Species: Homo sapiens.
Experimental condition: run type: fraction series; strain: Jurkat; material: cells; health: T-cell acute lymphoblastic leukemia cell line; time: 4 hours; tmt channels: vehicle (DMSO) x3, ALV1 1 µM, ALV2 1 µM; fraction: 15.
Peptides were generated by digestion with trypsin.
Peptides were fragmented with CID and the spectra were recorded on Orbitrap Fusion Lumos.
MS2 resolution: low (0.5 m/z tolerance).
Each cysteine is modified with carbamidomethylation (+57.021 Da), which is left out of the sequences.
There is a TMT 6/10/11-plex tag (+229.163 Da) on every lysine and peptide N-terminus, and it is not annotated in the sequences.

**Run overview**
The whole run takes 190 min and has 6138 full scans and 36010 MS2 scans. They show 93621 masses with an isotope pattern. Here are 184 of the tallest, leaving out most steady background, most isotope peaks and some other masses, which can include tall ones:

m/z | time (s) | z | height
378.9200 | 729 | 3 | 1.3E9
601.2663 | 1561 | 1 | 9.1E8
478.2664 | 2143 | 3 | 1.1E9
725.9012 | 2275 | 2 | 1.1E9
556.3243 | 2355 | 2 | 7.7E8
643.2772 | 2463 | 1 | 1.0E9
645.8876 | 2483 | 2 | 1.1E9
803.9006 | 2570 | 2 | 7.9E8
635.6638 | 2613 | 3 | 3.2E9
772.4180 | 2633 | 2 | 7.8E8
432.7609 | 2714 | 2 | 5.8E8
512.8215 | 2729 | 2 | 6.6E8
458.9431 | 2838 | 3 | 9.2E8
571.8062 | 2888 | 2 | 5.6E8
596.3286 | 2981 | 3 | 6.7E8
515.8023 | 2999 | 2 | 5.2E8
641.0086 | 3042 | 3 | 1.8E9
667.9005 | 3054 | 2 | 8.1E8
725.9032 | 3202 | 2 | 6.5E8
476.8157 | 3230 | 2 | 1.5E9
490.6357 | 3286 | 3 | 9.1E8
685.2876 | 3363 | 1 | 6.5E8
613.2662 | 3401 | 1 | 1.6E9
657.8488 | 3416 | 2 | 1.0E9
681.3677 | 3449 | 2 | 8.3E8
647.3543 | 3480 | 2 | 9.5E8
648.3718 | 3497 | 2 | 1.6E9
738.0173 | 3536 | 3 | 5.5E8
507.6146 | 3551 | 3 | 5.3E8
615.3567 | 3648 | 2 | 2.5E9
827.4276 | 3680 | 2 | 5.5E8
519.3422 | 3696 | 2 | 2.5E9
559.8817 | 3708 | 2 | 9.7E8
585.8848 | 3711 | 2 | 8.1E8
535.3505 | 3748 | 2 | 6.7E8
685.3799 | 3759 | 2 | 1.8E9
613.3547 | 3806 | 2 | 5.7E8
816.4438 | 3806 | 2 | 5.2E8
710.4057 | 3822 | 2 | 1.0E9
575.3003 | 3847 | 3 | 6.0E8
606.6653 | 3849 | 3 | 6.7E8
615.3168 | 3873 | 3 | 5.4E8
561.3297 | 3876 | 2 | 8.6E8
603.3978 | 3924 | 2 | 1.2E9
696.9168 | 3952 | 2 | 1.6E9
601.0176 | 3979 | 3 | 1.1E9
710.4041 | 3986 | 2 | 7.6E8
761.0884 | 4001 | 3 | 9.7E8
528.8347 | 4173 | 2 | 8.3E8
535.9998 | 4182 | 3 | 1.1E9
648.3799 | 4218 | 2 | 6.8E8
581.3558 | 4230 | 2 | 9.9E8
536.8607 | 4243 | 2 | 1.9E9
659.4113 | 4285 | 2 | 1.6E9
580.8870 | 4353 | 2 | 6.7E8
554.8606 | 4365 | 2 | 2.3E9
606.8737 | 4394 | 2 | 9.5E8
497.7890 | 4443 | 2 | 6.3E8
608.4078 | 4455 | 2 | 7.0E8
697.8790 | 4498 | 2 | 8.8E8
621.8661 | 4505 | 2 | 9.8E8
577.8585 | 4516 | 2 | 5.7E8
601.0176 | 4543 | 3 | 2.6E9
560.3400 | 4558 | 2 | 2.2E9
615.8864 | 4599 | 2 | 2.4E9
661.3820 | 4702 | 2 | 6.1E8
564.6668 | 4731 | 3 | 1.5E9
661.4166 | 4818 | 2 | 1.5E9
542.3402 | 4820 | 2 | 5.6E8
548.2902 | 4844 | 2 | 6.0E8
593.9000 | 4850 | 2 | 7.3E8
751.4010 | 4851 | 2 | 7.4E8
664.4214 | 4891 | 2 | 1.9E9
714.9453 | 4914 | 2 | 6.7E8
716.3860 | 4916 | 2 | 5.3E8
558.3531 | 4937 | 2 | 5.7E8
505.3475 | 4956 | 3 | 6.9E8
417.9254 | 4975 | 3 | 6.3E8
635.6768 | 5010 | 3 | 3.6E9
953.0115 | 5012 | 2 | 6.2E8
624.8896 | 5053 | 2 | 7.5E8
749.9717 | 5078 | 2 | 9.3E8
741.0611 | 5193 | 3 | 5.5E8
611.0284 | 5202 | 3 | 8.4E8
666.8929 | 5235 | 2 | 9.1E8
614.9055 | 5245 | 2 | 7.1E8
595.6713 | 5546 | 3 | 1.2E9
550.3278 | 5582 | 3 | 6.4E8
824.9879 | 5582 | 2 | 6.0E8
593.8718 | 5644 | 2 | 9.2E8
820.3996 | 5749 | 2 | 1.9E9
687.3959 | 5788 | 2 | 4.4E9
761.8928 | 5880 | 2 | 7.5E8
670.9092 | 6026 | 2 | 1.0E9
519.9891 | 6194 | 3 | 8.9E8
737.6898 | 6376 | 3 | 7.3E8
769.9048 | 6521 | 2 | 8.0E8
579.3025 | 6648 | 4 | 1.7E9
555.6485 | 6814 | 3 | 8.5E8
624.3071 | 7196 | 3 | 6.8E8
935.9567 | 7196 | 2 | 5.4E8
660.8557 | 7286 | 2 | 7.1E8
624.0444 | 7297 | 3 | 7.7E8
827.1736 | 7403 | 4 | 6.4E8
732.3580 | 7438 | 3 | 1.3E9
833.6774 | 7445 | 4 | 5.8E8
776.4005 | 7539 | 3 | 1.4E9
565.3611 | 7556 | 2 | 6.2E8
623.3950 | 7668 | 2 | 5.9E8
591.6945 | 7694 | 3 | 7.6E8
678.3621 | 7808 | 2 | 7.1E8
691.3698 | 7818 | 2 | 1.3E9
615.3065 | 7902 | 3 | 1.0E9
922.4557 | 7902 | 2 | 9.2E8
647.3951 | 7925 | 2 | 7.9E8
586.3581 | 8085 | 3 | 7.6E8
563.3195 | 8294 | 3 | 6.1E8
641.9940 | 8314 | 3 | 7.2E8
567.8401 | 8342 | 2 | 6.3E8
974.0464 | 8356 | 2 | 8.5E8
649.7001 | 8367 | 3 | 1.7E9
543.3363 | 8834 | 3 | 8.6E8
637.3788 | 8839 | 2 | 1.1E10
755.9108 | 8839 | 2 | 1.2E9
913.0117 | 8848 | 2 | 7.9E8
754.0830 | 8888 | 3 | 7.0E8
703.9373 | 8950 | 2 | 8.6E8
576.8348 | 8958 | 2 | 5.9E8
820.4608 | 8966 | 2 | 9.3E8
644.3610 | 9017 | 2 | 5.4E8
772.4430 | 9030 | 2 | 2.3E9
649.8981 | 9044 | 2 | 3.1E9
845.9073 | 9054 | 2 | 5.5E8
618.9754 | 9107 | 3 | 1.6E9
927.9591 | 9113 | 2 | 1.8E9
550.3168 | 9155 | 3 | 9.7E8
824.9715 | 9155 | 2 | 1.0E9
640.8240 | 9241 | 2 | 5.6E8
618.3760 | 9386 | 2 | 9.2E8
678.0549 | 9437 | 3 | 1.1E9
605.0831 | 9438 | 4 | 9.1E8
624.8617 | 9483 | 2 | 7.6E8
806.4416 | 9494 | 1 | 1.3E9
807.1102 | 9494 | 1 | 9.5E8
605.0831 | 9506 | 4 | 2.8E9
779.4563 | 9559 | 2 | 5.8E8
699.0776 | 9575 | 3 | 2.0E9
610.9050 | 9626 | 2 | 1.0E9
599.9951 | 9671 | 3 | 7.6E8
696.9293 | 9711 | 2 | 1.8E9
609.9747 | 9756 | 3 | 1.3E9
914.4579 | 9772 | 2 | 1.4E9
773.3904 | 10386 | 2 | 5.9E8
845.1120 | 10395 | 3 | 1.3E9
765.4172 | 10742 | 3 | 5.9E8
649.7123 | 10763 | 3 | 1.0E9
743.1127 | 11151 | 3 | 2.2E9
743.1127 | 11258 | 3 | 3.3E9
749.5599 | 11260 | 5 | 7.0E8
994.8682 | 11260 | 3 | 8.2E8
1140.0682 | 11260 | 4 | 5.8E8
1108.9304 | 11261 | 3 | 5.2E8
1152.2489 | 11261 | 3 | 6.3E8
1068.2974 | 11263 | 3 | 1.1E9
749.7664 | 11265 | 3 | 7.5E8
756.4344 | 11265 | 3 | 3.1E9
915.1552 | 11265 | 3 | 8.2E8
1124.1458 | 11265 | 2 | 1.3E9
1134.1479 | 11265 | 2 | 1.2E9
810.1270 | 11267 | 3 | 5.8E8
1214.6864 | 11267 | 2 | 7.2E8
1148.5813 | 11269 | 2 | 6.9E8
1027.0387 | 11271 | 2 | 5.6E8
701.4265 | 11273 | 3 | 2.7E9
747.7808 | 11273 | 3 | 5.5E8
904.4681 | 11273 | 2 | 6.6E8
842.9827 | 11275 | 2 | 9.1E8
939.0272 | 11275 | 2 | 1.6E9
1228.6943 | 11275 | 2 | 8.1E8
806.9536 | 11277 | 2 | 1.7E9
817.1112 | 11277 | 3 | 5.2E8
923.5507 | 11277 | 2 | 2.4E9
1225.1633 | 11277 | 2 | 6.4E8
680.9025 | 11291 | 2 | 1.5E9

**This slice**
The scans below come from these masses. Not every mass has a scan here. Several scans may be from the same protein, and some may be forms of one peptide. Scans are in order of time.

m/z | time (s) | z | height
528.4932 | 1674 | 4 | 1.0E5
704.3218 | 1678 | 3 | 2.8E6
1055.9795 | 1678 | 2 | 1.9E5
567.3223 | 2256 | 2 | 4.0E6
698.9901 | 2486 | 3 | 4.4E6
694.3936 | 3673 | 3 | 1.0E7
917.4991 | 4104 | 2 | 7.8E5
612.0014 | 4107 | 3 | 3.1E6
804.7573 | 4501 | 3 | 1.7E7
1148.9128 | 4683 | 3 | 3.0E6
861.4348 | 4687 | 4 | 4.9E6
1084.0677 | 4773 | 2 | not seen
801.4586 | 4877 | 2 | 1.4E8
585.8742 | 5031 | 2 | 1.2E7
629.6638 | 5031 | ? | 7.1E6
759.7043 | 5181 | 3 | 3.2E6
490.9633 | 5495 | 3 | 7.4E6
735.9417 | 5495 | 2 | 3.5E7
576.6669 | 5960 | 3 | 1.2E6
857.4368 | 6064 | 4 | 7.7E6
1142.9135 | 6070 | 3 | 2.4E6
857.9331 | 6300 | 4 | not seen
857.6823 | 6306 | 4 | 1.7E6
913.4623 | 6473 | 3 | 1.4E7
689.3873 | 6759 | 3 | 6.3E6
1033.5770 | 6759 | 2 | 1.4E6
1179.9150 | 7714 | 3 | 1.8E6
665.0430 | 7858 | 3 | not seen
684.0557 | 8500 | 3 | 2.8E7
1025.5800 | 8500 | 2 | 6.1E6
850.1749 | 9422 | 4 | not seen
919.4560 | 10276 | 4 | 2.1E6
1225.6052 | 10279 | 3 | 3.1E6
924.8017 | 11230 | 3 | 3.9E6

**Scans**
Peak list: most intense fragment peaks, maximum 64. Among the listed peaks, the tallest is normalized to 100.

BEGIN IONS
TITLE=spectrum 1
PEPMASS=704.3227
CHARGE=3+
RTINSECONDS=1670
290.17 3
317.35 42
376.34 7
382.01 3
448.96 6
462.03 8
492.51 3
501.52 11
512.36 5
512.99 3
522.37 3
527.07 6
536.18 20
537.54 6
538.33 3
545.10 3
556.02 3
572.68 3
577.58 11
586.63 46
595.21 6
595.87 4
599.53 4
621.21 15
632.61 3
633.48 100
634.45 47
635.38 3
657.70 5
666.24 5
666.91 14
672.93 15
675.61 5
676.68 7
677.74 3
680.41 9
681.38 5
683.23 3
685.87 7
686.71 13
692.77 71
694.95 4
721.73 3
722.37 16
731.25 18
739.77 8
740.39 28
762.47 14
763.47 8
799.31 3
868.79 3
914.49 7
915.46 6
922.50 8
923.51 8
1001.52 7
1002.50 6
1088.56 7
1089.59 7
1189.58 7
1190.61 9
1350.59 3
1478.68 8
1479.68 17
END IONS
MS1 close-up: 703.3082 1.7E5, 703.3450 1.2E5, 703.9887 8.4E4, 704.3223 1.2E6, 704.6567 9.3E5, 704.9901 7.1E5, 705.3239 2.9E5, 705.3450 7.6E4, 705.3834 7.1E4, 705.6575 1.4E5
Best candidate: YESASM(+15.99)SSTCEPCK 0.99
From: Pericentriolar material 1 protein (PCM1, Q15154)
Assigned peaks:
  376.34 y1+
  633.48 y3+
  317.35 y3++
  762.47 y4+
  922.50 y5+
  462.03 y5++
  512.36 y6++
  556.02 y7++
  599.53 y8++
  672.93 y9++
  522.37 b2+
  680.41 b4+
  914.49 b6+
  1001.52 b7+
  501.52 b7++
  1088.56 b8+
  1189.58 b9+
  1478.68 b11+
  739.77 b11++
  586.63 b9-H2O++
  634.45 y3+ iso1
  681.38 b4+ iso1
  763.47 y4+ iso1

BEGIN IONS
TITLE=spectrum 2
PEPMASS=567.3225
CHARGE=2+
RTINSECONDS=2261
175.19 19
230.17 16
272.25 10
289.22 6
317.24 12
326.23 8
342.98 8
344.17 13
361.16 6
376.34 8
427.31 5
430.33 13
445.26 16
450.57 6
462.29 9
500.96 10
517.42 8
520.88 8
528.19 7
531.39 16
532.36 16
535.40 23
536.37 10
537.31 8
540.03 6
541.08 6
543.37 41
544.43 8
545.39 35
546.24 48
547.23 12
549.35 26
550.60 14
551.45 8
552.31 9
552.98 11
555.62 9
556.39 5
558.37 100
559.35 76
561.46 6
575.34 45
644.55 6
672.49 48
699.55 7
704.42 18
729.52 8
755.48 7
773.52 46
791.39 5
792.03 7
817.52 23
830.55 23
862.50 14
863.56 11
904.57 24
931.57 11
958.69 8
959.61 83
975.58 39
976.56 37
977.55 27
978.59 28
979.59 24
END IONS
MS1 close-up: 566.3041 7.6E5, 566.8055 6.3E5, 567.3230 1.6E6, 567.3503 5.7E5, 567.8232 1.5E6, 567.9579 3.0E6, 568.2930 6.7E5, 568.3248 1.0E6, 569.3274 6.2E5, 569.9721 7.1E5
Best candidate: SLEITGER 0.99
From: Zinc finger CCCH domain-containing protein 13 (ZC3H13, Q5T200)
Assigned peaks:
  175.19 y1+
  361.16 y3+
  462.29 y4+
  575.34 y5+
  704.42 y6+
  817.52 y7+
  317.24 b1+
  430.33 b2+
  672.49 b4+
  773.52 b5+
  830.55 b6+
  959.61 b7+
  344.17 y3-NH3+
  445.26 y4-NH3+
  755.48 b5-H2O+
  289.22 a1+
  531.39 a3+
  644.55 a4+
  931.57 a7+
  558.37 p-H2O++

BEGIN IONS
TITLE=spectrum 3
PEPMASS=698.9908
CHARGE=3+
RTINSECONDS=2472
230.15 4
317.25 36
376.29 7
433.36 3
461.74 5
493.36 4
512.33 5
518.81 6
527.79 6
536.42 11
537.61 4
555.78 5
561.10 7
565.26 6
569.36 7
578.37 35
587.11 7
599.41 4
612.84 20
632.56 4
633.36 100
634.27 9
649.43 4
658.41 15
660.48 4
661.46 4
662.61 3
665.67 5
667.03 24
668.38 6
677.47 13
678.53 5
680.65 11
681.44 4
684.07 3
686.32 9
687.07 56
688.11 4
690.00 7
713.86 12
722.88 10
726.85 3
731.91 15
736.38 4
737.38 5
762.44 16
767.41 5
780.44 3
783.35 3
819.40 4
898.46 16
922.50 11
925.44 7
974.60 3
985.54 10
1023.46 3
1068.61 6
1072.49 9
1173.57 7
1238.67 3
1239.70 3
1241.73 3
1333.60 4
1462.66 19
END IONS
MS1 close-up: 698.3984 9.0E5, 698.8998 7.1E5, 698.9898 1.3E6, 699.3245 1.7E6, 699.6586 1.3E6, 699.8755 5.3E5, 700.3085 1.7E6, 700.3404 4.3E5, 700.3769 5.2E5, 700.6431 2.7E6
Compared with scan 1, the neutral mass is about 16.00 Da lighter. The peaks in common include scan 1's y3+, y3++, y4+, y5+, y5++, y6++, y7++ and y8++. Shifted by that mass, divided by the ion's charge: scan 1's b6+ to 898.46, b7+ to 985.54, b7++ to 493.36, b8+ to 1072.49, b9+ to 1173.57.
Best candidate: YESASMSSTCEPCK 0.99
From: Pericentriolar material 1 protein (PCM1, Q15154)
Assigned peaks:
  376.29 y1+
  536.42 y2+
  633.36 y3+
  317.25 y3++
  762.44 y4+
  922.50 y5+
  461.74 y5++
  1023.46 y6+
  512.33 y6++
  555.78 y7++
  599.41 y8++
  767.41 b5+
  898.46 b6+
  985.54 b7+
  493.36 b7++
  1072.49 b8+
  1173.57 b9+
  1333.60 b10+
  1462.66 b11+
  731.91 b11++
  780.44 b12++
  527.79 b8-H2O++
  578.37 b9-H2O++
  658.41 b10-H2O++
  722.88 b11-H2O++
  537.61 y2+ iso1
  634.27 y3+ iso1

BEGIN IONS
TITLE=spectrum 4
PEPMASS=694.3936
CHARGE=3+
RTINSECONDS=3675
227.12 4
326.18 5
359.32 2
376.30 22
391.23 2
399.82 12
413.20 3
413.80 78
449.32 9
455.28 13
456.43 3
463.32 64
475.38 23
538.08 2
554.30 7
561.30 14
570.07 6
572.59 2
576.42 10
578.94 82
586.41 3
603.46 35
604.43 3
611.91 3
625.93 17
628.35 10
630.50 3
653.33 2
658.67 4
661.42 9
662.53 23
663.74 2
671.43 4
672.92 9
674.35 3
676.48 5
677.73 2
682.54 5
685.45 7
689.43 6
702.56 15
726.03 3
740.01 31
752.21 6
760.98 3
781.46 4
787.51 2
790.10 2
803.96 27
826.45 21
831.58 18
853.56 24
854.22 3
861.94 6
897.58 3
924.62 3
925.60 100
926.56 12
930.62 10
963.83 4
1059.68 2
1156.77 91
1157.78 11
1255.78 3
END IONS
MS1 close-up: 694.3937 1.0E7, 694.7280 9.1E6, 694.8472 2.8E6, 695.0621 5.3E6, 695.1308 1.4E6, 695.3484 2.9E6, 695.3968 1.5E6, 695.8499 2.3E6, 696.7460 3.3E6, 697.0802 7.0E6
Best candidate: TTEQHVPEVEVQVK 0.99
From: SNRPN upstream reading frame protein (SNURF, Q9Y675)
Assigned peaks:
  376.30 y1+
  475.38 y2+
  603.46 y3+
  702.56 y4+
  831.58 y5+
  930.62 y6+
  1059.68 y7+
  1156.77 y8+
  578.94 y8++
  1255.78 y9+
  628.35 y9++
  760.98 y11++
  561.30 b3+
  689.43 b4+
  826.45 b5+
  413.80 b5++
  925.60 b6+
  463.32 b6++
  576.42 b8++
  625.93 b9++
  740.01 b11++
  803.96 b12++
  853.56 b13++
  359.32 y1-NH3+
  586.41 y3-NH3+
  685.45 y4-NH3+
  671.43 b4-H2O+
  661.42 a4+
  897.58 a6+
  604.43 y3+ iso1
  926.56 b6+ iso1
  1157.78 y8+ iso1

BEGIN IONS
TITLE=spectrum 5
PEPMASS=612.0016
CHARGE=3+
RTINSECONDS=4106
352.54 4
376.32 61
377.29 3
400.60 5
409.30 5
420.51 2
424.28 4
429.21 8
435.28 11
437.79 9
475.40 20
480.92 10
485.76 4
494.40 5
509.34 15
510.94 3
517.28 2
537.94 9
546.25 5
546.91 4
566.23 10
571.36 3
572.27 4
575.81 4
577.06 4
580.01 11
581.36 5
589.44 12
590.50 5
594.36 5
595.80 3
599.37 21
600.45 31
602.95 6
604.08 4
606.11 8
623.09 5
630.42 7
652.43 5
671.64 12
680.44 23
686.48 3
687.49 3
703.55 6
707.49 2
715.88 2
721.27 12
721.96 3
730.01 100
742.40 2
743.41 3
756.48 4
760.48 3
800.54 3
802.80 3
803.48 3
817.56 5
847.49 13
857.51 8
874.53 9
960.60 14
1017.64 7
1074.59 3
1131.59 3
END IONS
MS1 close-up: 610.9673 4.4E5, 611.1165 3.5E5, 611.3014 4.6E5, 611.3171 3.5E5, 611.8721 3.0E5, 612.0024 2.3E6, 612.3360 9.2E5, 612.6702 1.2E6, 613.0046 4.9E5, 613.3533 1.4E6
Best candidate: SEALGCLGGGNNVK 0.99
From: Centrosomal protein of 192 kDa (CEP192, Q8TEP8)
Assigned peaks:
  376.32 y1+
  475.40 y2+
  589.44 y3+
  703.55 y4+
  760.48 y5+
  817.56 y6+
  409.30 y6++
  874.53 y7+
  437.79 y7++
  494.40 y8++
  602.95 y10++
  517.28 b3+
  630.42 b4+
  687.49 b5+
  847.49 b6+
  960.60 b7+
  480.92 b7++
  1017.64 b8+
  509.34 b8++
  1074.59 b9+
  537.94 b9++
  1131.59 b10+
  566.23 b10++
  680.44 b12++
  730.01 b13++
  800.54 y6-NH3+
  671.64 b12-H2O++
  377.29 y1+ iso1
  590.50 y3+ iso1

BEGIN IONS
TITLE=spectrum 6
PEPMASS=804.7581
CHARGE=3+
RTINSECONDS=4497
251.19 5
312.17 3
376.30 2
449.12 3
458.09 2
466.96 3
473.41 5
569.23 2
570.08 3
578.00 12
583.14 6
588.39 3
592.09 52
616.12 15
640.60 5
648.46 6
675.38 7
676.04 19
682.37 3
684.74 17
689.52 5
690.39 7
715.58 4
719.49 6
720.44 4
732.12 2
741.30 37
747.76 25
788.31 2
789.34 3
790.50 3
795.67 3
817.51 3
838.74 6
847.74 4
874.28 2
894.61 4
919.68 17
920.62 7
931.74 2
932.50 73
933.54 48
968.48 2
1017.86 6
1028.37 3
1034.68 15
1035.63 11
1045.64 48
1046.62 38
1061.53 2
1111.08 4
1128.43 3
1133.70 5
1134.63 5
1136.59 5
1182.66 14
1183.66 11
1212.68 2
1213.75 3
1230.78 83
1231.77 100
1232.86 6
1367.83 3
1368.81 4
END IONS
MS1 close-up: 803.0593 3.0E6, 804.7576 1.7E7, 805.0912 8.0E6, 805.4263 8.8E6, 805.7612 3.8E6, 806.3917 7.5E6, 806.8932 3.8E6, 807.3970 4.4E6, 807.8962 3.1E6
Best candidate: EQTTQDIHPVDLSATSVSVR 0.99
From: Centrosomal protein of 192 kDa (CEP192, Q8TEP8)
Assigned peaks:
  648.46 y6+
  719.49 y7+
  919.68 y9+
  1034.68 y10+
  1133.70 y11+
  1230.78 y12+
  616.12 y12++
  1367.83 y13+
  684.74 y13++
  741.30 y14++
  588.39 b3+
  689.52 b4+
  817.51 b5+
  932.50 b6+
  1045.64 b7+
  1182.66 b8+
  592.09 b8++
  640.60 b9++
  747.76 b11++
  847.74 b13++
  1213.75 y12-NH3+
  720.44 y7+ iso1
  920.62 y9+ iso1
  1035.63 y10+ iso1
  1046.62 b7+ iso1
  1183.66 b8+ iso1

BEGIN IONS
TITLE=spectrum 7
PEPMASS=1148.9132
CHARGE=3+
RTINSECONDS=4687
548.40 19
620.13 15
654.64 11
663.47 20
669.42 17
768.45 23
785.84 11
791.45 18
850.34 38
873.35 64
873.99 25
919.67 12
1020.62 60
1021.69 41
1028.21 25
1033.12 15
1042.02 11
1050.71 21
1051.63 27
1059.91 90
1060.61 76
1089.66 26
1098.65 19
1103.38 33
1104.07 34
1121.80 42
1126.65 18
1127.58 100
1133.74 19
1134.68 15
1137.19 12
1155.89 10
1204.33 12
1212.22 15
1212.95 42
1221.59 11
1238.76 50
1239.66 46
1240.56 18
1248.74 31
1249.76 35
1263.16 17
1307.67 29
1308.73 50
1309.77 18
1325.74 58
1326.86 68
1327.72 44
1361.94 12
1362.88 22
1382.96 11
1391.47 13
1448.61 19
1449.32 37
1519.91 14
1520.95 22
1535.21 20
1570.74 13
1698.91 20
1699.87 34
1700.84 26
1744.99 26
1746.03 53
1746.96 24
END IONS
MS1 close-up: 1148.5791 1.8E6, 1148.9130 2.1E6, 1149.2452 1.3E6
Best candidate: TSNHVGN(+0.98)GEISPM(+15.99)EPQGTLDITQQDTAK with an M+1 precursor 0.75; alternatively TSNHVGNGEISPM(+15.99)EPQ(+0.98)GTLDITQQDTAK with an M+1 precursor 0.10
From: AT-rich interactive domain-containing protein 2 (ARID2, Q68CP9)
Assigned peaks for the first candidate:
  548.40 y3+
  663.47 y4+
  791.45 y5+
  919.67 y6+
  1020.62 y7+
  1133.74 y8+
  1248.74 y9+
  1361.94 y10+
  1519.91 y12+
  1744.99 y14+
  873.35 y14++
  1059.91 y17++
  1103.38 y18++
  669.42 b4+
  768.45 b5+
  1126.65 b9+
  1570.74 b13+
  785.84 b13++
  1699.87 b14+
  850.34 b14++
  1042.02 b18++
  1212.95 b21++
  1263.16 b22++
  1391.47 b24++
  1535.21 b27++
  1050.71 y17-H2O++
  1221.59 b10-H2O+
  1308.73 b11-H2O+
  1089.66 b19-H2O++
  1098.65 b19++ or a9+
  1326.86 b11+ or b23++
  1021.69 y7+ iso1
  1134.68 y8+ iso1
  1309.77 b11-H2O+ iso1
  1700.84 b14+ iso1

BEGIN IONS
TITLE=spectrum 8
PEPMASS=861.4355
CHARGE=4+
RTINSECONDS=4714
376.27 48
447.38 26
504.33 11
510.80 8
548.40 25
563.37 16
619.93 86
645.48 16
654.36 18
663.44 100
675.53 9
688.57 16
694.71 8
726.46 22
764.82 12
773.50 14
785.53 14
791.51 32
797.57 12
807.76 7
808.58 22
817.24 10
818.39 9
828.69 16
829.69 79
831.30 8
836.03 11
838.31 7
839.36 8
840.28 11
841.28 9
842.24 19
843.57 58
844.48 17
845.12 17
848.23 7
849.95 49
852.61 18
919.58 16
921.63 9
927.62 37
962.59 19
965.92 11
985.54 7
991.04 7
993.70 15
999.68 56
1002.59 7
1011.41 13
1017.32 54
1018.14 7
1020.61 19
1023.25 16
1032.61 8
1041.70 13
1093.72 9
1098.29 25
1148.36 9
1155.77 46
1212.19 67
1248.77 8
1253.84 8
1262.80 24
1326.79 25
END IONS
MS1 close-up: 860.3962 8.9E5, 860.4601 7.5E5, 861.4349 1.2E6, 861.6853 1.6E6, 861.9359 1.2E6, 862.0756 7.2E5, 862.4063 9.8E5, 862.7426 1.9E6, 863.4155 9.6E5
Best candidate: TSNHVGNGEISPM(+15.99)EPQGTLDITQQDTAK 0.99
From: AT-rich interactive domain-containing protein 2 (ARID2, Q68CP9)
Assigned peaks:
  376.27 y1+
  447.38 y2+
  548.40 y3+
  663.44 y4+
  791.51 y5+
  919.58 y6+
  1020.61 y7+
  510.80 y7++
  1248.77 y9+
  563.37 b9++
  619.93 b10++
  785.53 b13++
  849.95 b14++
  962.59 b16++
  991.04 b17++
  1041.70 b18++
  1098.29 b19++
  1155.77 b20++
  1212.19 b21++
  1262.80 b22++
  1326.79 b23++
  773.50 y5-H2O+
  1253.84 b22-H2O++
  504.33 a3+

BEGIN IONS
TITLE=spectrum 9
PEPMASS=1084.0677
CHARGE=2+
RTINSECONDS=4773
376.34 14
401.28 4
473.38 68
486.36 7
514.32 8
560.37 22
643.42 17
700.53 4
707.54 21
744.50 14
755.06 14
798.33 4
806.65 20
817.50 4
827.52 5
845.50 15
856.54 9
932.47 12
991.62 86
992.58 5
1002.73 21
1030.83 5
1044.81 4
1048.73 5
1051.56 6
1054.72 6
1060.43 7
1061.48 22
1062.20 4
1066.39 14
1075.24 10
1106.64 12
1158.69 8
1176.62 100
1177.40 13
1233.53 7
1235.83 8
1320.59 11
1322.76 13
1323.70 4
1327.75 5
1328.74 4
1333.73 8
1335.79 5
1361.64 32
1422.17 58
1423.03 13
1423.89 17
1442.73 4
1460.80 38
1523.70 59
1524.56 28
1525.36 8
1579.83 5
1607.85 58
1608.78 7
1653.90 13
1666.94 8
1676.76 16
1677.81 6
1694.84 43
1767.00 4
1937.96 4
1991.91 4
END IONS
Best candidate: GNIETTSEDGQVFSPK 0.99
From: Zinc finger CCCH domain-containing protein 13 (ZC3H13, Q5T200)
Assigned peaks:
  376.34 y1+
  473.38 y2+
  560.37 y3+
  707.54 y4+
  806.65 y5+
  991.62 y7+
  1106.64 y8+
  1235.83 y9+
  1322.76 y10+
  1423.89 y11+
  1653.90 y13+
  1767.00 y14+
  401.28 b2+
  514.32 b3+
  643.42 b4+
  744.50 b5+
  845.50 b6+
  932.47 b7+
  1061.48 b8+
  1176.62 b9+
  1233.53 b10+
  1361.64 b11+
  1460.80 b12+
  1607.85 b13+
  1694.84 b14+
  1158.69 b9-H2O+
  1442.73 b12-H2O+
  1676.76 b14-H2O+
  486.36 a3+
  817.50 a6+
  1333.73 a11+
  1579.83 a13+
  1666.94 a14+
  1075.24 p-H2O++
  992.58 y7+ iso1
  1323.70 y10+ iso1
  1608.78 b13+ iso1

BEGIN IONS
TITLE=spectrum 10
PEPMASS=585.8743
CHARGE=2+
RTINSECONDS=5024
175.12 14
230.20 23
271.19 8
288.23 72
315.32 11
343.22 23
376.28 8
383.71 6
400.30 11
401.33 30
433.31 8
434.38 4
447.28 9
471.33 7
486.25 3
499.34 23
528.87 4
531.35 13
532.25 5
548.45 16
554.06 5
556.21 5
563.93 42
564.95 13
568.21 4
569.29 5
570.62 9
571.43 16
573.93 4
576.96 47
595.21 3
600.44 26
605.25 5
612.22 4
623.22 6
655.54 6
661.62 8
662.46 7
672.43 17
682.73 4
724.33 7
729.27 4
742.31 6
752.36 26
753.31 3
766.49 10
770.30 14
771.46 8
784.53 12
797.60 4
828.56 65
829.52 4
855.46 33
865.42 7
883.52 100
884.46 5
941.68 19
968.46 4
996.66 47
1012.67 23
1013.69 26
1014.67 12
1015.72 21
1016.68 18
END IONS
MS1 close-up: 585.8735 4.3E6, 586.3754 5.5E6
Best candidate: LGVTPSVIR 0.99
From: Tripeptidyl-peptidase 1 (TPP1, O14773)
Assigned peaks:
  175.12 y1+
  288.23 y2+
  571.43 y5+
  672.43 y6+
  771.46 y7+
  828.56 y8+
  343.22 b1+
  400.30 b2+
  499.34 b3+
  600.44 b4+
  784.53 b6+
  883.52 b7+
  996.66 b8+
  271.19 y2-NH3+
  766.49 b6-H2O+
  315.32 a1+
  471.33 a3+
  576.96 p-H2O++
  829.52 y8+ iso1
  884.46 b7+ iso1

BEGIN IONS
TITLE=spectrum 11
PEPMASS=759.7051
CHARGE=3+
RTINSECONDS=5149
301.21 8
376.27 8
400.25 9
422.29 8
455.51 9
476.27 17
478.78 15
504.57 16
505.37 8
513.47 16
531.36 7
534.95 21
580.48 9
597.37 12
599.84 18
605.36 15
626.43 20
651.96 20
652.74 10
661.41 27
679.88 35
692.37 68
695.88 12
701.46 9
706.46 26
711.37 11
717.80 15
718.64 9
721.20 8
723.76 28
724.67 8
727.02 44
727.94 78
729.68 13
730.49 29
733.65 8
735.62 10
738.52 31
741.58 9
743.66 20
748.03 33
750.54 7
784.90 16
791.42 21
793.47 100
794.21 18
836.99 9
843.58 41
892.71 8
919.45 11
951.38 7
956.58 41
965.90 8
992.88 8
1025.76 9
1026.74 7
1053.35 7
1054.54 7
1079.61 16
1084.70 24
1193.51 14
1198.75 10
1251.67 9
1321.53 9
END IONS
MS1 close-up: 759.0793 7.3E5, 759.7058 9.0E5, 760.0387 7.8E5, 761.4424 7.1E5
Best candidate: ALSNDLLQNCQVSEEDGR 0.99
From: Pericentriolar material 1 protein (PCM1, Q15154)
Assigned peaks:
  476.27 y4+
  605.36 y5+
  692.37 y6+
  791.42 y7+
  919.45 y8+
  1079.61 y9+
  1193.51 y10+
  1321.53 y11+
  661.41 y11++
  717.80 y12++
  301.21 b1+
  730.49 b5+
  843.58 b6+
  422.29 b6++
  956.58 b7+
  1084.70 b8+
  1198.75 b9+
  599.84 b9++
  679.88 b10++
  793.47 b12++
  836.99 b13++
  965.90 b15++
  531.36 y9-H2O++
  892.71 b14-H2O++
  597.37 y10++ or b4-H2O+

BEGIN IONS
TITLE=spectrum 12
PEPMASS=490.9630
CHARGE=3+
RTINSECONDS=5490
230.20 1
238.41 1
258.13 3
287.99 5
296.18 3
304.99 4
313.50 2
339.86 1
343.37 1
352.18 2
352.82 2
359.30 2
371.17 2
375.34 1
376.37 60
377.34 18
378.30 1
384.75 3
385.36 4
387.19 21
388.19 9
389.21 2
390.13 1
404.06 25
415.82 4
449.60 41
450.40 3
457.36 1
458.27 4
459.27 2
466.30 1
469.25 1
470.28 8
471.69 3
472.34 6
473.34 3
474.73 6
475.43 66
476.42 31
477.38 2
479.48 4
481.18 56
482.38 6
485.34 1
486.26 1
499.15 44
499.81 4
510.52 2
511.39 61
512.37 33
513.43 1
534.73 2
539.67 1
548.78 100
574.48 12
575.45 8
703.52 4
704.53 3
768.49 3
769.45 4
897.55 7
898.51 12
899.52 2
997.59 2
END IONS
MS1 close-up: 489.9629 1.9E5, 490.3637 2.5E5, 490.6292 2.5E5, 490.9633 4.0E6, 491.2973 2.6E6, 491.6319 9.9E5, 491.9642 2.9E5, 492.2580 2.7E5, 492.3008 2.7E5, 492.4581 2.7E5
Best candidate: APIPCEVVK 0.99
From: AT-rich interactive domain-containing protein 2 (ARID2, Q68CP9)
Assigned peaks:
  376.37 y1+
  475.43 y2+
  574.48 y3+
  703.52 y4+
  481.18 y6++
  511.39 b3+
  304.99 b4++
  768.49 b5+
  384.75 b5++
  897.55 b6+
  449.60 b6++
  499.15 b7++
  548.78 b8++
  377.34 y1+ iso1

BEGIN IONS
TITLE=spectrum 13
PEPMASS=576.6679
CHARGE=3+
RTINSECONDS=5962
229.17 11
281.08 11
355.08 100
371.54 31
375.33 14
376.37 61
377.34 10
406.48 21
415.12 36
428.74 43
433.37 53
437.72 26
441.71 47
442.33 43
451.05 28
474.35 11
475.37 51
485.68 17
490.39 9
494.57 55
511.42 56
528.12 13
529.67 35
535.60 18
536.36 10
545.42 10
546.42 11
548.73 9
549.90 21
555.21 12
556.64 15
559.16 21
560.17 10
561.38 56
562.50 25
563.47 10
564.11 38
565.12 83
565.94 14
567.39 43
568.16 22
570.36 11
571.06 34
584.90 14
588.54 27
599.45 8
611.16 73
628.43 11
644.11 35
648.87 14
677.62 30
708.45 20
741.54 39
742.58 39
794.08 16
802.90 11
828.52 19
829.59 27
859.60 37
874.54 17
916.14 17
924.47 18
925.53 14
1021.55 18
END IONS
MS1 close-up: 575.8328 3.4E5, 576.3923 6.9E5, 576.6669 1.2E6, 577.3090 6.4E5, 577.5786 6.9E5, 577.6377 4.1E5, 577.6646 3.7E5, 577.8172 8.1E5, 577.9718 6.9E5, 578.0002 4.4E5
Best candidate: QGLAETASPVAVSLR 0.99
From: Pericentriolar material 1 protein (PCM1, Q15154)
Assigned peaks:
  375.33 y3+
  474.35 y4+
  545.42 y5+
  644.11 y6+
  741.54 y7+
  371.54 y7++
  828.52 y8+
  565.12 y11++
  599.45 b4+
  451.05 b7++
  494.57 b8++
  415.12 b2+ or y8++
  528.12 b3+ or y5-NH3+

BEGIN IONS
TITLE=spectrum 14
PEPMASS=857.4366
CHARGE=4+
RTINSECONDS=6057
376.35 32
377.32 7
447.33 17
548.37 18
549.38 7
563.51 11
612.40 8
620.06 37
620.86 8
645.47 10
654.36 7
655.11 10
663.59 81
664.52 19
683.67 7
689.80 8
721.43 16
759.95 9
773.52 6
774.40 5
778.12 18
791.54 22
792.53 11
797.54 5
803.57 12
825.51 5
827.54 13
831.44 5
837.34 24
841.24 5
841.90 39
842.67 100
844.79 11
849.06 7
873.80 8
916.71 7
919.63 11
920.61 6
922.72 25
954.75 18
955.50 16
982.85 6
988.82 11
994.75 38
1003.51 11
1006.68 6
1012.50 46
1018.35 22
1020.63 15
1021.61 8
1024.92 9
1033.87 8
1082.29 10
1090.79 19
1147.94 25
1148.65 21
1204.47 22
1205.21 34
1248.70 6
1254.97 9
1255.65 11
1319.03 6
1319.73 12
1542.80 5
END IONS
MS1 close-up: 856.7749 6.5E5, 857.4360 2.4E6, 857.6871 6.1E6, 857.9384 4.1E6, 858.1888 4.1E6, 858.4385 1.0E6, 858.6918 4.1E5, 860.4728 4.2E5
Relative to scan 8, the neutral mass is about 16.00 Da lighter. Recurring here: scan 8's b10++, y1+, y2+, y3+, y5+, y6+, y7+ and y9+. Moved by the same mass, divided by the ion's charge: scan 8's b14++ to 841.90, b16++ to 954.75, b18++ to 1033.87, b20++ to 1147.94, b21++ to 1204.47.
Best candidate: TSNHVGNGEISPMEPQGTLDITQQDTAK 0.99
From: AT-rich interactive domain-containing protein 2 (ARID2, Q68CP9)
Assigned peaks:
  376.35 y1+
  447.33 y2+
  548.37 y3+
  791.54 y5+
  919.63 y6+
  1020.63 y7+
  1248.70 y9+
  825.51 b6+
  563.51 b9++
  620.06 b10++
  841.90 b14++
  954.75 b16++
  1033.87 b18++
  1147.94 b20++
  1204.47 b21++
  1254.97 b22++
  1319.03 b23++
  645.47 y4-H2O+
  773.52 y5-H2O+
  797.54 a6+
  663.59 y4+ or b11++
  377.32 y1+ iso1
  549.38 y3+ iso1
  792.53 y5+ iso1
  920.61 y6+ iso1
  1021.61 y7+ iso1

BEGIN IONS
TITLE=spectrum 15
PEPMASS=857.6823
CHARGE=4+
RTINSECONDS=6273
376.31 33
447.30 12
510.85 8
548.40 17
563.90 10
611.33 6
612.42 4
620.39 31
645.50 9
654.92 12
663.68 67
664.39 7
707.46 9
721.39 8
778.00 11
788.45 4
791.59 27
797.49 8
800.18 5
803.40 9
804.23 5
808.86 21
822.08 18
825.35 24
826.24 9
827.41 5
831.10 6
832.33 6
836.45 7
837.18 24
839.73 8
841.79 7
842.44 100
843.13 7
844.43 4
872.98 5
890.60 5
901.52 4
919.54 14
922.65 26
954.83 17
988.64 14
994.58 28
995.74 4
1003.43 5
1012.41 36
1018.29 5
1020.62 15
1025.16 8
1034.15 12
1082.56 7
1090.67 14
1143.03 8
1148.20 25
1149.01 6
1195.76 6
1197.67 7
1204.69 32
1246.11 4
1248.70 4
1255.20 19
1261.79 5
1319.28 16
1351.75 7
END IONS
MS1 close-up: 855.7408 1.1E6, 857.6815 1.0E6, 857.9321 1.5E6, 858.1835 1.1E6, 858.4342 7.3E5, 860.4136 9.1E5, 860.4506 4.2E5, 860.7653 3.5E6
Relative to scan 14, the neutral mass is about 0.98 Da heavier. Shared peaks include that scan's b23++, y1+, y2+, y3+, y5+, y6+, y7+ and y9+.
Best candidate: TSNHVGN(+0.98)GEISPMEPQGTLDITQQDTAK 0.75; alternatively TSN(+0.98)HVGNGEISPMEPQGTLDITQQDTAK 0.10
From: AT-rich interactive domain-containing protein 2 (ARID2, Q68CP9)
Assigned peaks for the first candidate:
  376.31 y1+
  447.30 y2+
  548.40 y3+
  791.59 y5+
  919.54 y6+
  1020.62 y7+
  510.85 y7++
  1248.70 y9+
  872.98 y14++
  825.35 b6+
  563.90 b9++
  620.39 b10++
  663.68 b11++
  778.00 b13++
  842.44 b14++
  954.83 b16++
  1034.15 b18++
  1090.67 b19++
  1148.20 b20++
  1204.69 b21++
  1255.20 b22++
  1319.28 b23++
  645.50 y4-H2O+
  901.52 y6-H2O+
  1025.16 b18-H2O++
  1195.76 b21-H2O++
  1246.11 b22-H2O++
  797.49 a6+
  826.24 b6+ iso1

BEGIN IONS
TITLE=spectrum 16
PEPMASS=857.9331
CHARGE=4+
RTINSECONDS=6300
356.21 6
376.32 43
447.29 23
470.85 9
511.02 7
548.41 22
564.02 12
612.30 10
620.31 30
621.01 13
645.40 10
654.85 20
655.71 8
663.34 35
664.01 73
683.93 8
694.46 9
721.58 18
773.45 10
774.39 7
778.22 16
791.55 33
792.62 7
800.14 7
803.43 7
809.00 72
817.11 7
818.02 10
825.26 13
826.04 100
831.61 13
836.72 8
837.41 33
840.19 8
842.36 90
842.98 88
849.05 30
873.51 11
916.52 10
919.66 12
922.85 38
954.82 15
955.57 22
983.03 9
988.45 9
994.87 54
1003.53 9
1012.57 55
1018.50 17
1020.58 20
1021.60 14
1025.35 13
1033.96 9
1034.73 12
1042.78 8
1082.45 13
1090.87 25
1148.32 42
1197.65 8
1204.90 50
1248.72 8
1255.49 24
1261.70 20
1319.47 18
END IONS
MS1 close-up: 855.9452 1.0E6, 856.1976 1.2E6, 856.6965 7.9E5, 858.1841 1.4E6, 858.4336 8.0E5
Best candidate: TSNHVGN(+0.98)GEISPMEPQGTLDITQQDTAK with an M+1 precursor 0.80; alternatively TSN(+0.98)HVGNGEISPMEPQGTLDITQQDTAK with an M+1 precursor 0.10
From: AT-rich interactive domain-containing protein 2 (ARID2, Q68CP9)
Assigned peaks for the first candidate:
  376.32 y1+
  447.29 y2+
  548.41 y3+
  663.34 y4+
  791.55 y5+
  919.66 y6+
  1020.58 y7+
  511.02 y7++
  1248.72 y9+
  470.85 b7++
  564.02 b9++
  620.31 b10++
  664.01 b11++
  842.36 b14++
  1033.96 b18++
  1090.87 b19++
  1148.32 b20++
  1204.90 b21++
  1255.49 b22++
  1319.47 b23++
  645.40 y4-H2O+
  773.45 y5-H2O+
  792.62 y5+ iso1
  1021.60 y7+ iso1

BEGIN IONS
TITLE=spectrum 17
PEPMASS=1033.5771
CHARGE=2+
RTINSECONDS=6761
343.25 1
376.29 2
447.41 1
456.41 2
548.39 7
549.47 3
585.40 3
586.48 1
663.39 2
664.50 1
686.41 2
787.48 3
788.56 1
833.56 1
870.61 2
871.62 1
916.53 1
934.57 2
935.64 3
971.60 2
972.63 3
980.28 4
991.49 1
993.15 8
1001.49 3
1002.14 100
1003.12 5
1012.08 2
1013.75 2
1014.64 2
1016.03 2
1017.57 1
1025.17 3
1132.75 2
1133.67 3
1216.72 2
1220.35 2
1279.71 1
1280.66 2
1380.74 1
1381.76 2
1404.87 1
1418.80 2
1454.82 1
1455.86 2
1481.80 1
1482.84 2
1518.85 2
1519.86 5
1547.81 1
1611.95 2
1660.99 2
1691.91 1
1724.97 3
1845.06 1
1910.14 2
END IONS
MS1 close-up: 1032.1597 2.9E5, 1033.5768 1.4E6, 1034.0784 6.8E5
Best candidate: ILETTM(+15.99)TPTGIDTAK 0.90
From: Synergin gamma (SYNRG, Q9UMZ2)
Assigned peaks:
  376.29 y1+
  548.39 y3+
  663.39 y4+
  833.56 y6+
  456.41 b2+
  585.40 b3+
  686.41 b4+
  787.48 b5+
  1518.85 b12+
  1017.57 b7-H2O+
  549.47 y3+ iso1
  586.48 b3+ iso1
  664.50 y4+ iso1
  788.56 b5+ iso1

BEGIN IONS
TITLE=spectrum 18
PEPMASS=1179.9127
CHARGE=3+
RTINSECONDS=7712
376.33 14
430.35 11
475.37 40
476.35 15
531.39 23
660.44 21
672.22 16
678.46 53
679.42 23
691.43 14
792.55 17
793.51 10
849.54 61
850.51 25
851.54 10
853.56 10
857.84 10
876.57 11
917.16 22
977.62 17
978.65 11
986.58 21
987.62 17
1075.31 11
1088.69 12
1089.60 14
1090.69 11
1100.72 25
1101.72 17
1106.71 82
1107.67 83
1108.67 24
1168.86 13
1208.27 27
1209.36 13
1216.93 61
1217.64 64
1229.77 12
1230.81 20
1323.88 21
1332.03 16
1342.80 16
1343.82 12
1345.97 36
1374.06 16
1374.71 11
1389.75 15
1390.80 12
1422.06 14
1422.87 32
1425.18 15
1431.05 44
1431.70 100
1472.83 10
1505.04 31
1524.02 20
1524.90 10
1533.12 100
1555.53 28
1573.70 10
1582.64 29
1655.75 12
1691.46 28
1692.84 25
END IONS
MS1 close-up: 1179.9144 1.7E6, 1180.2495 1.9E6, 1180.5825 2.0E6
Best candidate: SITFPTTEPGETSESCLELENHGTTDVK 0.99
From: Centrosomal protein of 192 kDa (CEP192, Q8TEP8)
Assigned peaks:
  376.33 y1+
  475.37 y2+
  691.43 y4+
  792.55 y5+
  849.54 y6+
  986.58 y7+
  1100.72 y8+
  1229.77 y9+
  1342.80 y10+
  1075.31 y17++
  1216.93 y20++
  1332.03 y22++
  1431.05 y24++
  430.35 b2+
  531.39 b3+
  678.46 b4+
  876.57 b6+
  1106.71 b8+
  1389.75 b11+
  660.44 b4-H2O+
  1088.69 b8-H2O+
  1472.83 b12-H2O+
  977.62 b7+ or b16++
  1089.60 b18-H2O++ or b8-NH3+
  476.35 y2+ iso1
  679.42 b4+ iso1
  793.51 y5+ iso1
  850.51 y6+ iso1
  987.62 y7+ iso1
  1101.72 y8+ iso1
  1343.82 y10+ iso1
  1390.80 b11+ iso1

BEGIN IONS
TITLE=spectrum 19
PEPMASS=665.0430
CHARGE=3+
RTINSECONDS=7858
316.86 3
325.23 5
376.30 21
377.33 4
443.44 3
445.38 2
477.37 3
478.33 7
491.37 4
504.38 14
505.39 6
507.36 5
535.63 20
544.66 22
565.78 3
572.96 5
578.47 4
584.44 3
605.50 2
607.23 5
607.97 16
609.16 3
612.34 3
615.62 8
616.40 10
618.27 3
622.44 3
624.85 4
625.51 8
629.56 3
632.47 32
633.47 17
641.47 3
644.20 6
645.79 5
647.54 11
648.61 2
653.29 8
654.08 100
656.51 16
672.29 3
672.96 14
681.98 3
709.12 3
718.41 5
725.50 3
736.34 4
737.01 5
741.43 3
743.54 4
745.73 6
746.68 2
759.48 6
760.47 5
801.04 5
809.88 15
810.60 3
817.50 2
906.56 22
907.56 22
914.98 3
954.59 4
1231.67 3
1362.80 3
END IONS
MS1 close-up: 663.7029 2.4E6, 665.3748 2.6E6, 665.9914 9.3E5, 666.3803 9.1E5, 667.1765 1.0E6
Best candidate: TFPPSFPSGTIQQK 0.99
From: Synergin gamma (SYNRG, Q9UMZ2)
Assigned peaks:
  376.30 y1+
  504.38 y2+
  632.47 y3+
  316.86 y3++
  544.66 y8++
  478.33 b2+
  759.48 b5+
  906.56 b6+
  624.85 b10++
  809.88 b13++
  535.63 y8-H2O++
  741.43 b5-H2O+
  377.33 y1+ iso1
  505.39 y2+ iso1
  633.47 y3+ iso1

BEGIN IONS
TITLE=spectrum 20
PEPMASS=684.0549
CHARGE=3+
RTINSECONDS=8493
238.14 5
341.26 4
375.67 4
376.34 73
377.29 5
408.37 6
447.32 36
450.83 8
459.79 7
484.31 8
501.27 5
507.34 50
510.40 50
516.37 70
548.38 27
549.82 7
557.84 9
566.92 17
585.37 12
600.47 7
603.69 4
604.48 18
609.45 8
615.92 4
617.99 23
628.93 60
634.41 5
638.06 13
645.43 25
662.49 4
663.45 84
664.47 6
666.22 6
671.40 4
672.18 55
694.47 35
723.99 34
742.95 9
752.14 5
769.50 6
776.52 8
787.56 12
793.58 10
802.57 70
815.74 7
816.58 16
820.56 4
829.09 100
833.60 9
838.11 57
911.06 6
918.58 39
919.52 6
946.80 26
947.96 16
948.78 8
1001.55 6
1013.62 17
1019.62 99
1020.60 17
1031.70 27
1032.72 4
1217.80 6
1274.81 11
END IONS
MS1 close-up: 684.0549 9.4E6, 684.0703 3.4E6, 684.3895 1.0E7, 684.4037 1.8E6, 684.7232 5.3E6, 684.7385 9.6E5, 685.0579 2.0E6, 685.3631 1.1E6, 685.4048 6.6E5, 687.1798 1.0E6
Against scan 17, the neutral mass is about 16.00 Da lighter. Recurring here: scan 17's b3+, b5+, y1+, y3+, y4+ and y6+.
Best candidate: ILETTMTPTGIDTAK 0.99
From: Synergin gamma (SYNRG, Q9UMZ2)
Assigned peaks:
  376.34 y1+
  447.32 y2+
  548.38 y3+
  663.45 y4+
  776.52 y5+
  833.60 y6+
  1031.70 y8+
  516.37 y8++
  566.92 y9++
  585.37 b3+
  787.56 b5+
  918.58 b6+
  1019.62 b7+
  510.40 b7++
  1217.80 b9+
  609.45 b9++
  1274.81 b10+
  638.06 b10++
  694.47 b11++
  752.14 b12++
  802.57 b13++
  838.11 b14++
  645.43 y4-H2O+
  816.58 y6-NH3+
  1013.62 y8-H2O+
  557.84 y9-H2O++
  769.50 b5-H2O+
  1001.55 b7-H2O+
  501.27 b7-H2O++
  549.82 b8-H2O++
  600.47 b9-H2O++
  628.93 b10-H2O++
  742.95 b12-H2O++
  793.58 b13-H2O++
  829.09 b14-H2O++
  377.29 y1+ iso1
  664.47 y4+ iso1
  919.52 b6+ iso1
  1020.60 b7+ iso1
  1032.72 y8+ iso1

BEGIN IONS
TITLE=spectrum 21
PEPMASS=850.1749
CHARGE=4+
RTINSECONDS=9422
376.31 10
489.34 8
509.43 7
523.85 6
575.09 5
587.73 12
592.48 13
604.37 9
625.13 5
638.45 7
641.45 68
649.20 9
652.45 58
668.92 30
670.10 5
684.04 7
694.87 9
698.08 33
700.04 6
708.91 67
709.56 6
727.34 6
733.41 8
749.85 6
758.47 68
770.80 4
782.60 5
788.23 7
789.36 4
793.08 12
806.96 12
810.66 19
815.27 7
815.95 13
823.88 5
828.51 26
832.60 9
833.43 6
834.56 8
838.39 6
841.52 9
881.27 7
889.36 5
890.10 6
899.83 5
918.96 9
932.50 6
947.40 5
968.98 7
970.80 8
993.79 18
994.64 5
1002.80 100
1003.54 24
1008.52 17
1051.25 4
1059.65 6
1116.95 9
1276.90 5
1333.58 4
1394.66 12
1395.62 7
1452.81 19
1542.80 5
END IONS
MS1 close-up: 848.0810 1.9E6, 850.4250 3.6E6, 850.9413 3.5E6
Best candidate: HVMSDSS(+79.97)LDLPTVSGQHPPAADIEDLK 0.40; alternatively HVMSDS(+79.97)SLDLPTVSGQHPPAADIEDLK 0.35; alternatively HVMS(+79.97)DSSLDLPTVSGQHPPAADIEDLK 0.25
From: Synergin gamma (SYNRG, Q9UMZ2)
Assigned peaks for the first candidate:
  376.31 y1+
  489.34 y2+
  604.37 y3+
  733.41 y4+
  810.66 y13++
  1002.80 y17++
  668.92 y17+++
  1116.95 y19++
  641.45 b9++
  1394.66 b10+
  698.08 b10++
  890.10 b14++
  1276.90 b22++
  1008.52 b26+++
  828.51 y5-H2O+
  993.79 y17-H2O++
  592.48 b9-H3PO4++
  649.20 b10-H3PO4++ or y10++
  1395.62 b10+ iso1

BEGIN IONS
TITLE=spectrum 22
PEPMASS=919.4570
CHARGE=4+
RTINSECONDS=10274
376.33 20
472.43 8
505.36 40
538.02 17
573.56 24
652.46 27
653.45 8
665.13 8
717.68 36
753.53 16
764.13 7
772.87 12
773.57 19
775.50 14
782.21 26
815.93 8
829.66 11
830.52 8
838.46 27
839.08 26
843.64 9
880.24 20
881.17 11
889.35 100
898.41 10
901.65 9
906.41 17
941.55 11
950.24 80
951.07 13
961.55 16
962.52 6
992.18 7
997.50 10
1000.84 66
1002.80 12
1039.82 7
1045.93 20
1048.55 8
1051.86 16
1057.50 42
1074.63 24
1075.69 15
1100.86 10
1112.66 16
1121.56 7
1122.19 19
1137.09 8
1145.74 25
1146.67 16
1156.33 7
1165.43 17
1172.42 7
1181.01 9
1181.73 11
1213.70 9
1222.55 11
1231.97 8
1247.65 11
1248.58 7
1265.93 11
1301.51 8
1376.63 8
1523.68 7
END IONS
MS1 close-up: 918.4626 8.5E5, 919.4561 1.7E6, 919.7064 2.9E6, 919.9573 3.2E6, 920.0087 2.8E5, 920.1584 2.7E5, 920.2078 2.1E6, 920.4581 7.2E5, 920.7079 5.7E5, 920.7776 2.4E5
Best candidate: SVNSGTWIASNSELTPSESLATTDDETFEK 0.99
From: Pericentriolar material 1 protein (PCM1, Q15154)
Assigned peaks:
  376.33 y1+
  505.36 y2+
  652.46 y3+
  753.53 y4+
  997.50 y6+
  1112.66 y7+
  1213.70 y8+
  901.65 y14++
  950.24 y15++
  1000.84 y16++
  1057.50 y17++
  1121.56 y18++
  1165.43 y19++
  1265.93 y21++
  1301.51 y22++
  775.50 b6+
  961.55 b7+
  1074.63 b8+
  538.02 b8++
  573.56 b9++
  717.68 b12++
  889.35 b15++
  1231.97 b22++
  1156.33 y19-H2O++
  880.24 b15-H2O++
  1172.42 b21-H2O++
  1145.74 b9+ or b20++
  1222.55 y20++ or b22-H2O++
  653.45 y3+ iso1
  962.52 b7+ iso1
  1075.69 b8+ iso1

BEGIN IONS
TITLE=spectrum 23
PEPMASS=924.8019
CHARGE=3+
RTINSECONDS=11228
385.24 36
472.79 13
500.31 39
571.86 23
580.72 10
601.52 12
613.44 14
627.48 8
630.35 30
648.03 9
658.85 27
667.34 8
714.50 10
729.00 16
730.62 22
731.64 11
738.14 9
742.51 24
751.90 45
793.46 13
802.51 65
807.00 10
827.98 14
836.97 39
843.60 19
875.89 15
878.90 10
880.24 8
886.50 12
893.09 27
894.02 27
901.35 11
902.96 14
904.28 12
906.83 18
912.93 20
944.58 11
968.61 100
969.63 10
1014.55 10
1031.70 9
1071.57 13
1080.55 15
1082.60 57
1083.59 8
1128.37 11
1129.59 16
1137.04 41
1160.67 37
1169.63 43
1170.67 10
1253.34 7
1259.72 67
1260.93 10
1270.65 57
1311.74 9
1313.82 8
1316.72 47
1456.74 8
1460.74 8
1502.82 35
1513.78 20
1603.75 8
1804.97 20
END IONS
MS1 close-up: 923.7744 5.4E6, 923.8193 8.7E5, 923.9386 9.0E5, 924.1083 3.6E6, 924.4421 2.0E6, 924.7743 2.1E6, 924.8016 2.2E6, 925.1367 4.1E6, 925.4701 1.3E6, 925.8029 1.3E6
Best candidate: SGNLLETSEVGWTSNPEELDPIR 0.99
From: Centrosomal protein of 192 kDa (CEP192, Q8TEP8)
Assigned peaks:
  385.24 y3+
  500.31 y4+
  613.44 y5+
  742.51 y6+
  968.61 y8+
  1082.60 y9+
  1169.63 y10+
  1270.65 y11+
  1456.74 y12+
  729.00 y12++
  1513.78 y13+
  807.00 y14++
  601.52 b4+
  714.50 b5+
  843.60 b6+
  944.58 b7+
  472.79 b7++
  1031.70 b8+
  1160.67 b9+
  1259.72 b10+
  630.35 b10++
  1316.72 b11+
  658.85 b11++
  1502.82 b12+
  751.90 b12++
  1603.75 b13+
  802.51 b13++
  1804.97 b15+
  902.96 b15++
  1080.55 b18++
  1137.04 b19++
  1014.55 b8-NH3+
  793.46 b13-H2O++
  836.97 b14-H2O++
  894.02 b15-H2O++
  1071.57 b18-H2O++
  1128.37 b19-H2O++
  969.63 y8+ iso1
  1083.59 y9+ iso1
  1170.67 y10+ iso1

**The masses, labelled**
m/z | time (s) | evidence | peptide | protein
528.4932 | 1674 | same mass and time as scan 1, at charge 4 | YESASM(+15.99)SSTCEPCK | PCM1
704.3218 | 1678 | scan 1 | YESASM(+15.99)SSTCEPCK | PCM1
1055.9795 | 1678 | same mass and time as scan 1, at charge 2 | YESASM(+15.99)SSTCEPCK | PCM1
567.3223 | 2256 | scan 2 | SLEITGER | ZC3H13
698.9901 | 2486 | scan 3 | YESASMSSTCEPCK | PCM1
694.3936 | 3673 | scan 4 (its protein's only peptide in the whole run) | TTEQHVPEVEVQVK | SNURF (rests on one peptide)
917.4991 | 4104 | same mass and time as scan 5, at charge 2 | SEALGCLGGGNNVK | CEP192
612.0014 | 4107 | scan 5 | SEALGCLGGGNNVK | CEP192
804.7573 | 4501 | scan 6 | EQTTQDIHPVDLSATSVSVR | CEP192
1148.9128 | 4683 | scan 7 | TSNHVGN(+0.98)GEISPM(+15.99)EPQGTLDITQQDTAK with an M+1 precursor (uncertain) | ARID2
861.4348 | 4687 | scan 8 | TSNHVGNGEISPM(+15.99)EPQGTLDITQQDTAK | ARID2
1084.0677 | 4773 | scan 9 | GNIETTSEDGQVFSPK | ZC3H13
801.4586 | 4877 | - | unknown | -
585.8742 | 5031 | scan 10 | LGVTPSVIR | TPP1
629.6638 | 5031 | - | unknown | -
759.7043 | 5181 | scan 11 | ALSNDLLQNCQVSEEDGR | PCM1
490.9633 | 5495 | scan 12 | APIPCEVVK | ARID2
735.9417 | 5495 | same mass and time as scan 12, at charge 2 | APIPCEVVK | ARID2
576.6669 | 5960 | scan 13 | QGLAETASPVAVSLR | PCM1
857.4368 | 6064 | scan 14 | TSNHVGNGEISPMEPQGTLDITQQDTAK | ARID2
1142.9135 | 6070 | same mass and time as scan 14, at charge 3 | TSNHVGNGEISPMEPQGTLDITQQDTAK | ARID2
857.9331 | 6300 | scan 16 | TSNHVGN(+0.98)GEISPMEPQGTLDITQQDTAK with an M+1 precursor (uncertain) | ARID2
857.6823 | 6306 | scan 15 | TSNHVGN(+0.98)GEISPMEPQGTLDITQQDTAK (site uncertain) | ARID2
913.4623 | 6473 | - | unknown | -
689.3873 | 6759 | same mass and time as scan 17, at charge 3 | ILETTM(+15.99)TPTGIDTAK | SYNRG
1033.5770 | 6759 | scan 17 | ILETTM(+15.99)TPTGIDTAK | SYNRG
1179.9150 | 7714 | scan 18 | SITFPTTEPGETSESCLELENHGTTDVK | CEP192
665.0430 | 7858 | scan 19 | TFPPSFPSGTIQQK | SYNRG
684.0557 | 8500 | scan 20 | ILETTMTPTGIDTAK | SYNRG
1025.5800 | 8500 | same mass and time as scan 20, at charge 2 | ILETTMTPTGIDTAK | SYNRG
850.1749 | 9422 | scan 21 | HVMSDSS(+79.97)LDLPTVSGQHPPAADIEDLK (site uncertain) | SYNRG
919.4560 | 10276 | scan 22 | SVNSGTWIASNSELTPSESLATTDDETFEK | PCM1
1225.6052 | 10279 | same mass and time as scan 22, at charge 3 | SVNSGTWIASNSELTPSESLATTDDETFEK | PCM1
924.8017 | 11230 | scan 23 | SGNLLETSEVGWTSNPEELDPIR | CEP192

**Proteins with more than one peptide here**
- Scans 1, 3, 11, 13 and 22: 4 peptides of Pericentriolar material 1 protein (PCM1, Q15154). These scans cover residues 178-195, 854-868, 1316-1329 and 1446-1475 of its 2024 residues.
- Scans 2 and 9: 2 peptides of Zinc finger CCCH domain-containing protein 13 (ZC3H13, Q5T200). These scans cover residues 980-995 and 1240-1247 of its 1668 residues.
- Scans 5, 6, 18 and 23: 4 peptides of Centrosomal protein of 192 kDa (CEP192, Q8TEP8). These scans cover residues 589-602, 816-835, 1144-1166 and 2278-2305 of its 2537 residues.
- Scans 7, 8, 12, 14, 15 and 16: 2 peptides of AT-rich interactive domain-containing protein 2 (ARID2, Q68CP9). These scans cover residues 707-715 and 1381-1408 of its 1835 residues.
- Scans 17, 19, 20 and 21: 3 peptides of Synergin gamma (SYNRG, Q9UMZ2). These scans cover residues 306-320, 590-603 and 849-875 of its 1314 residues.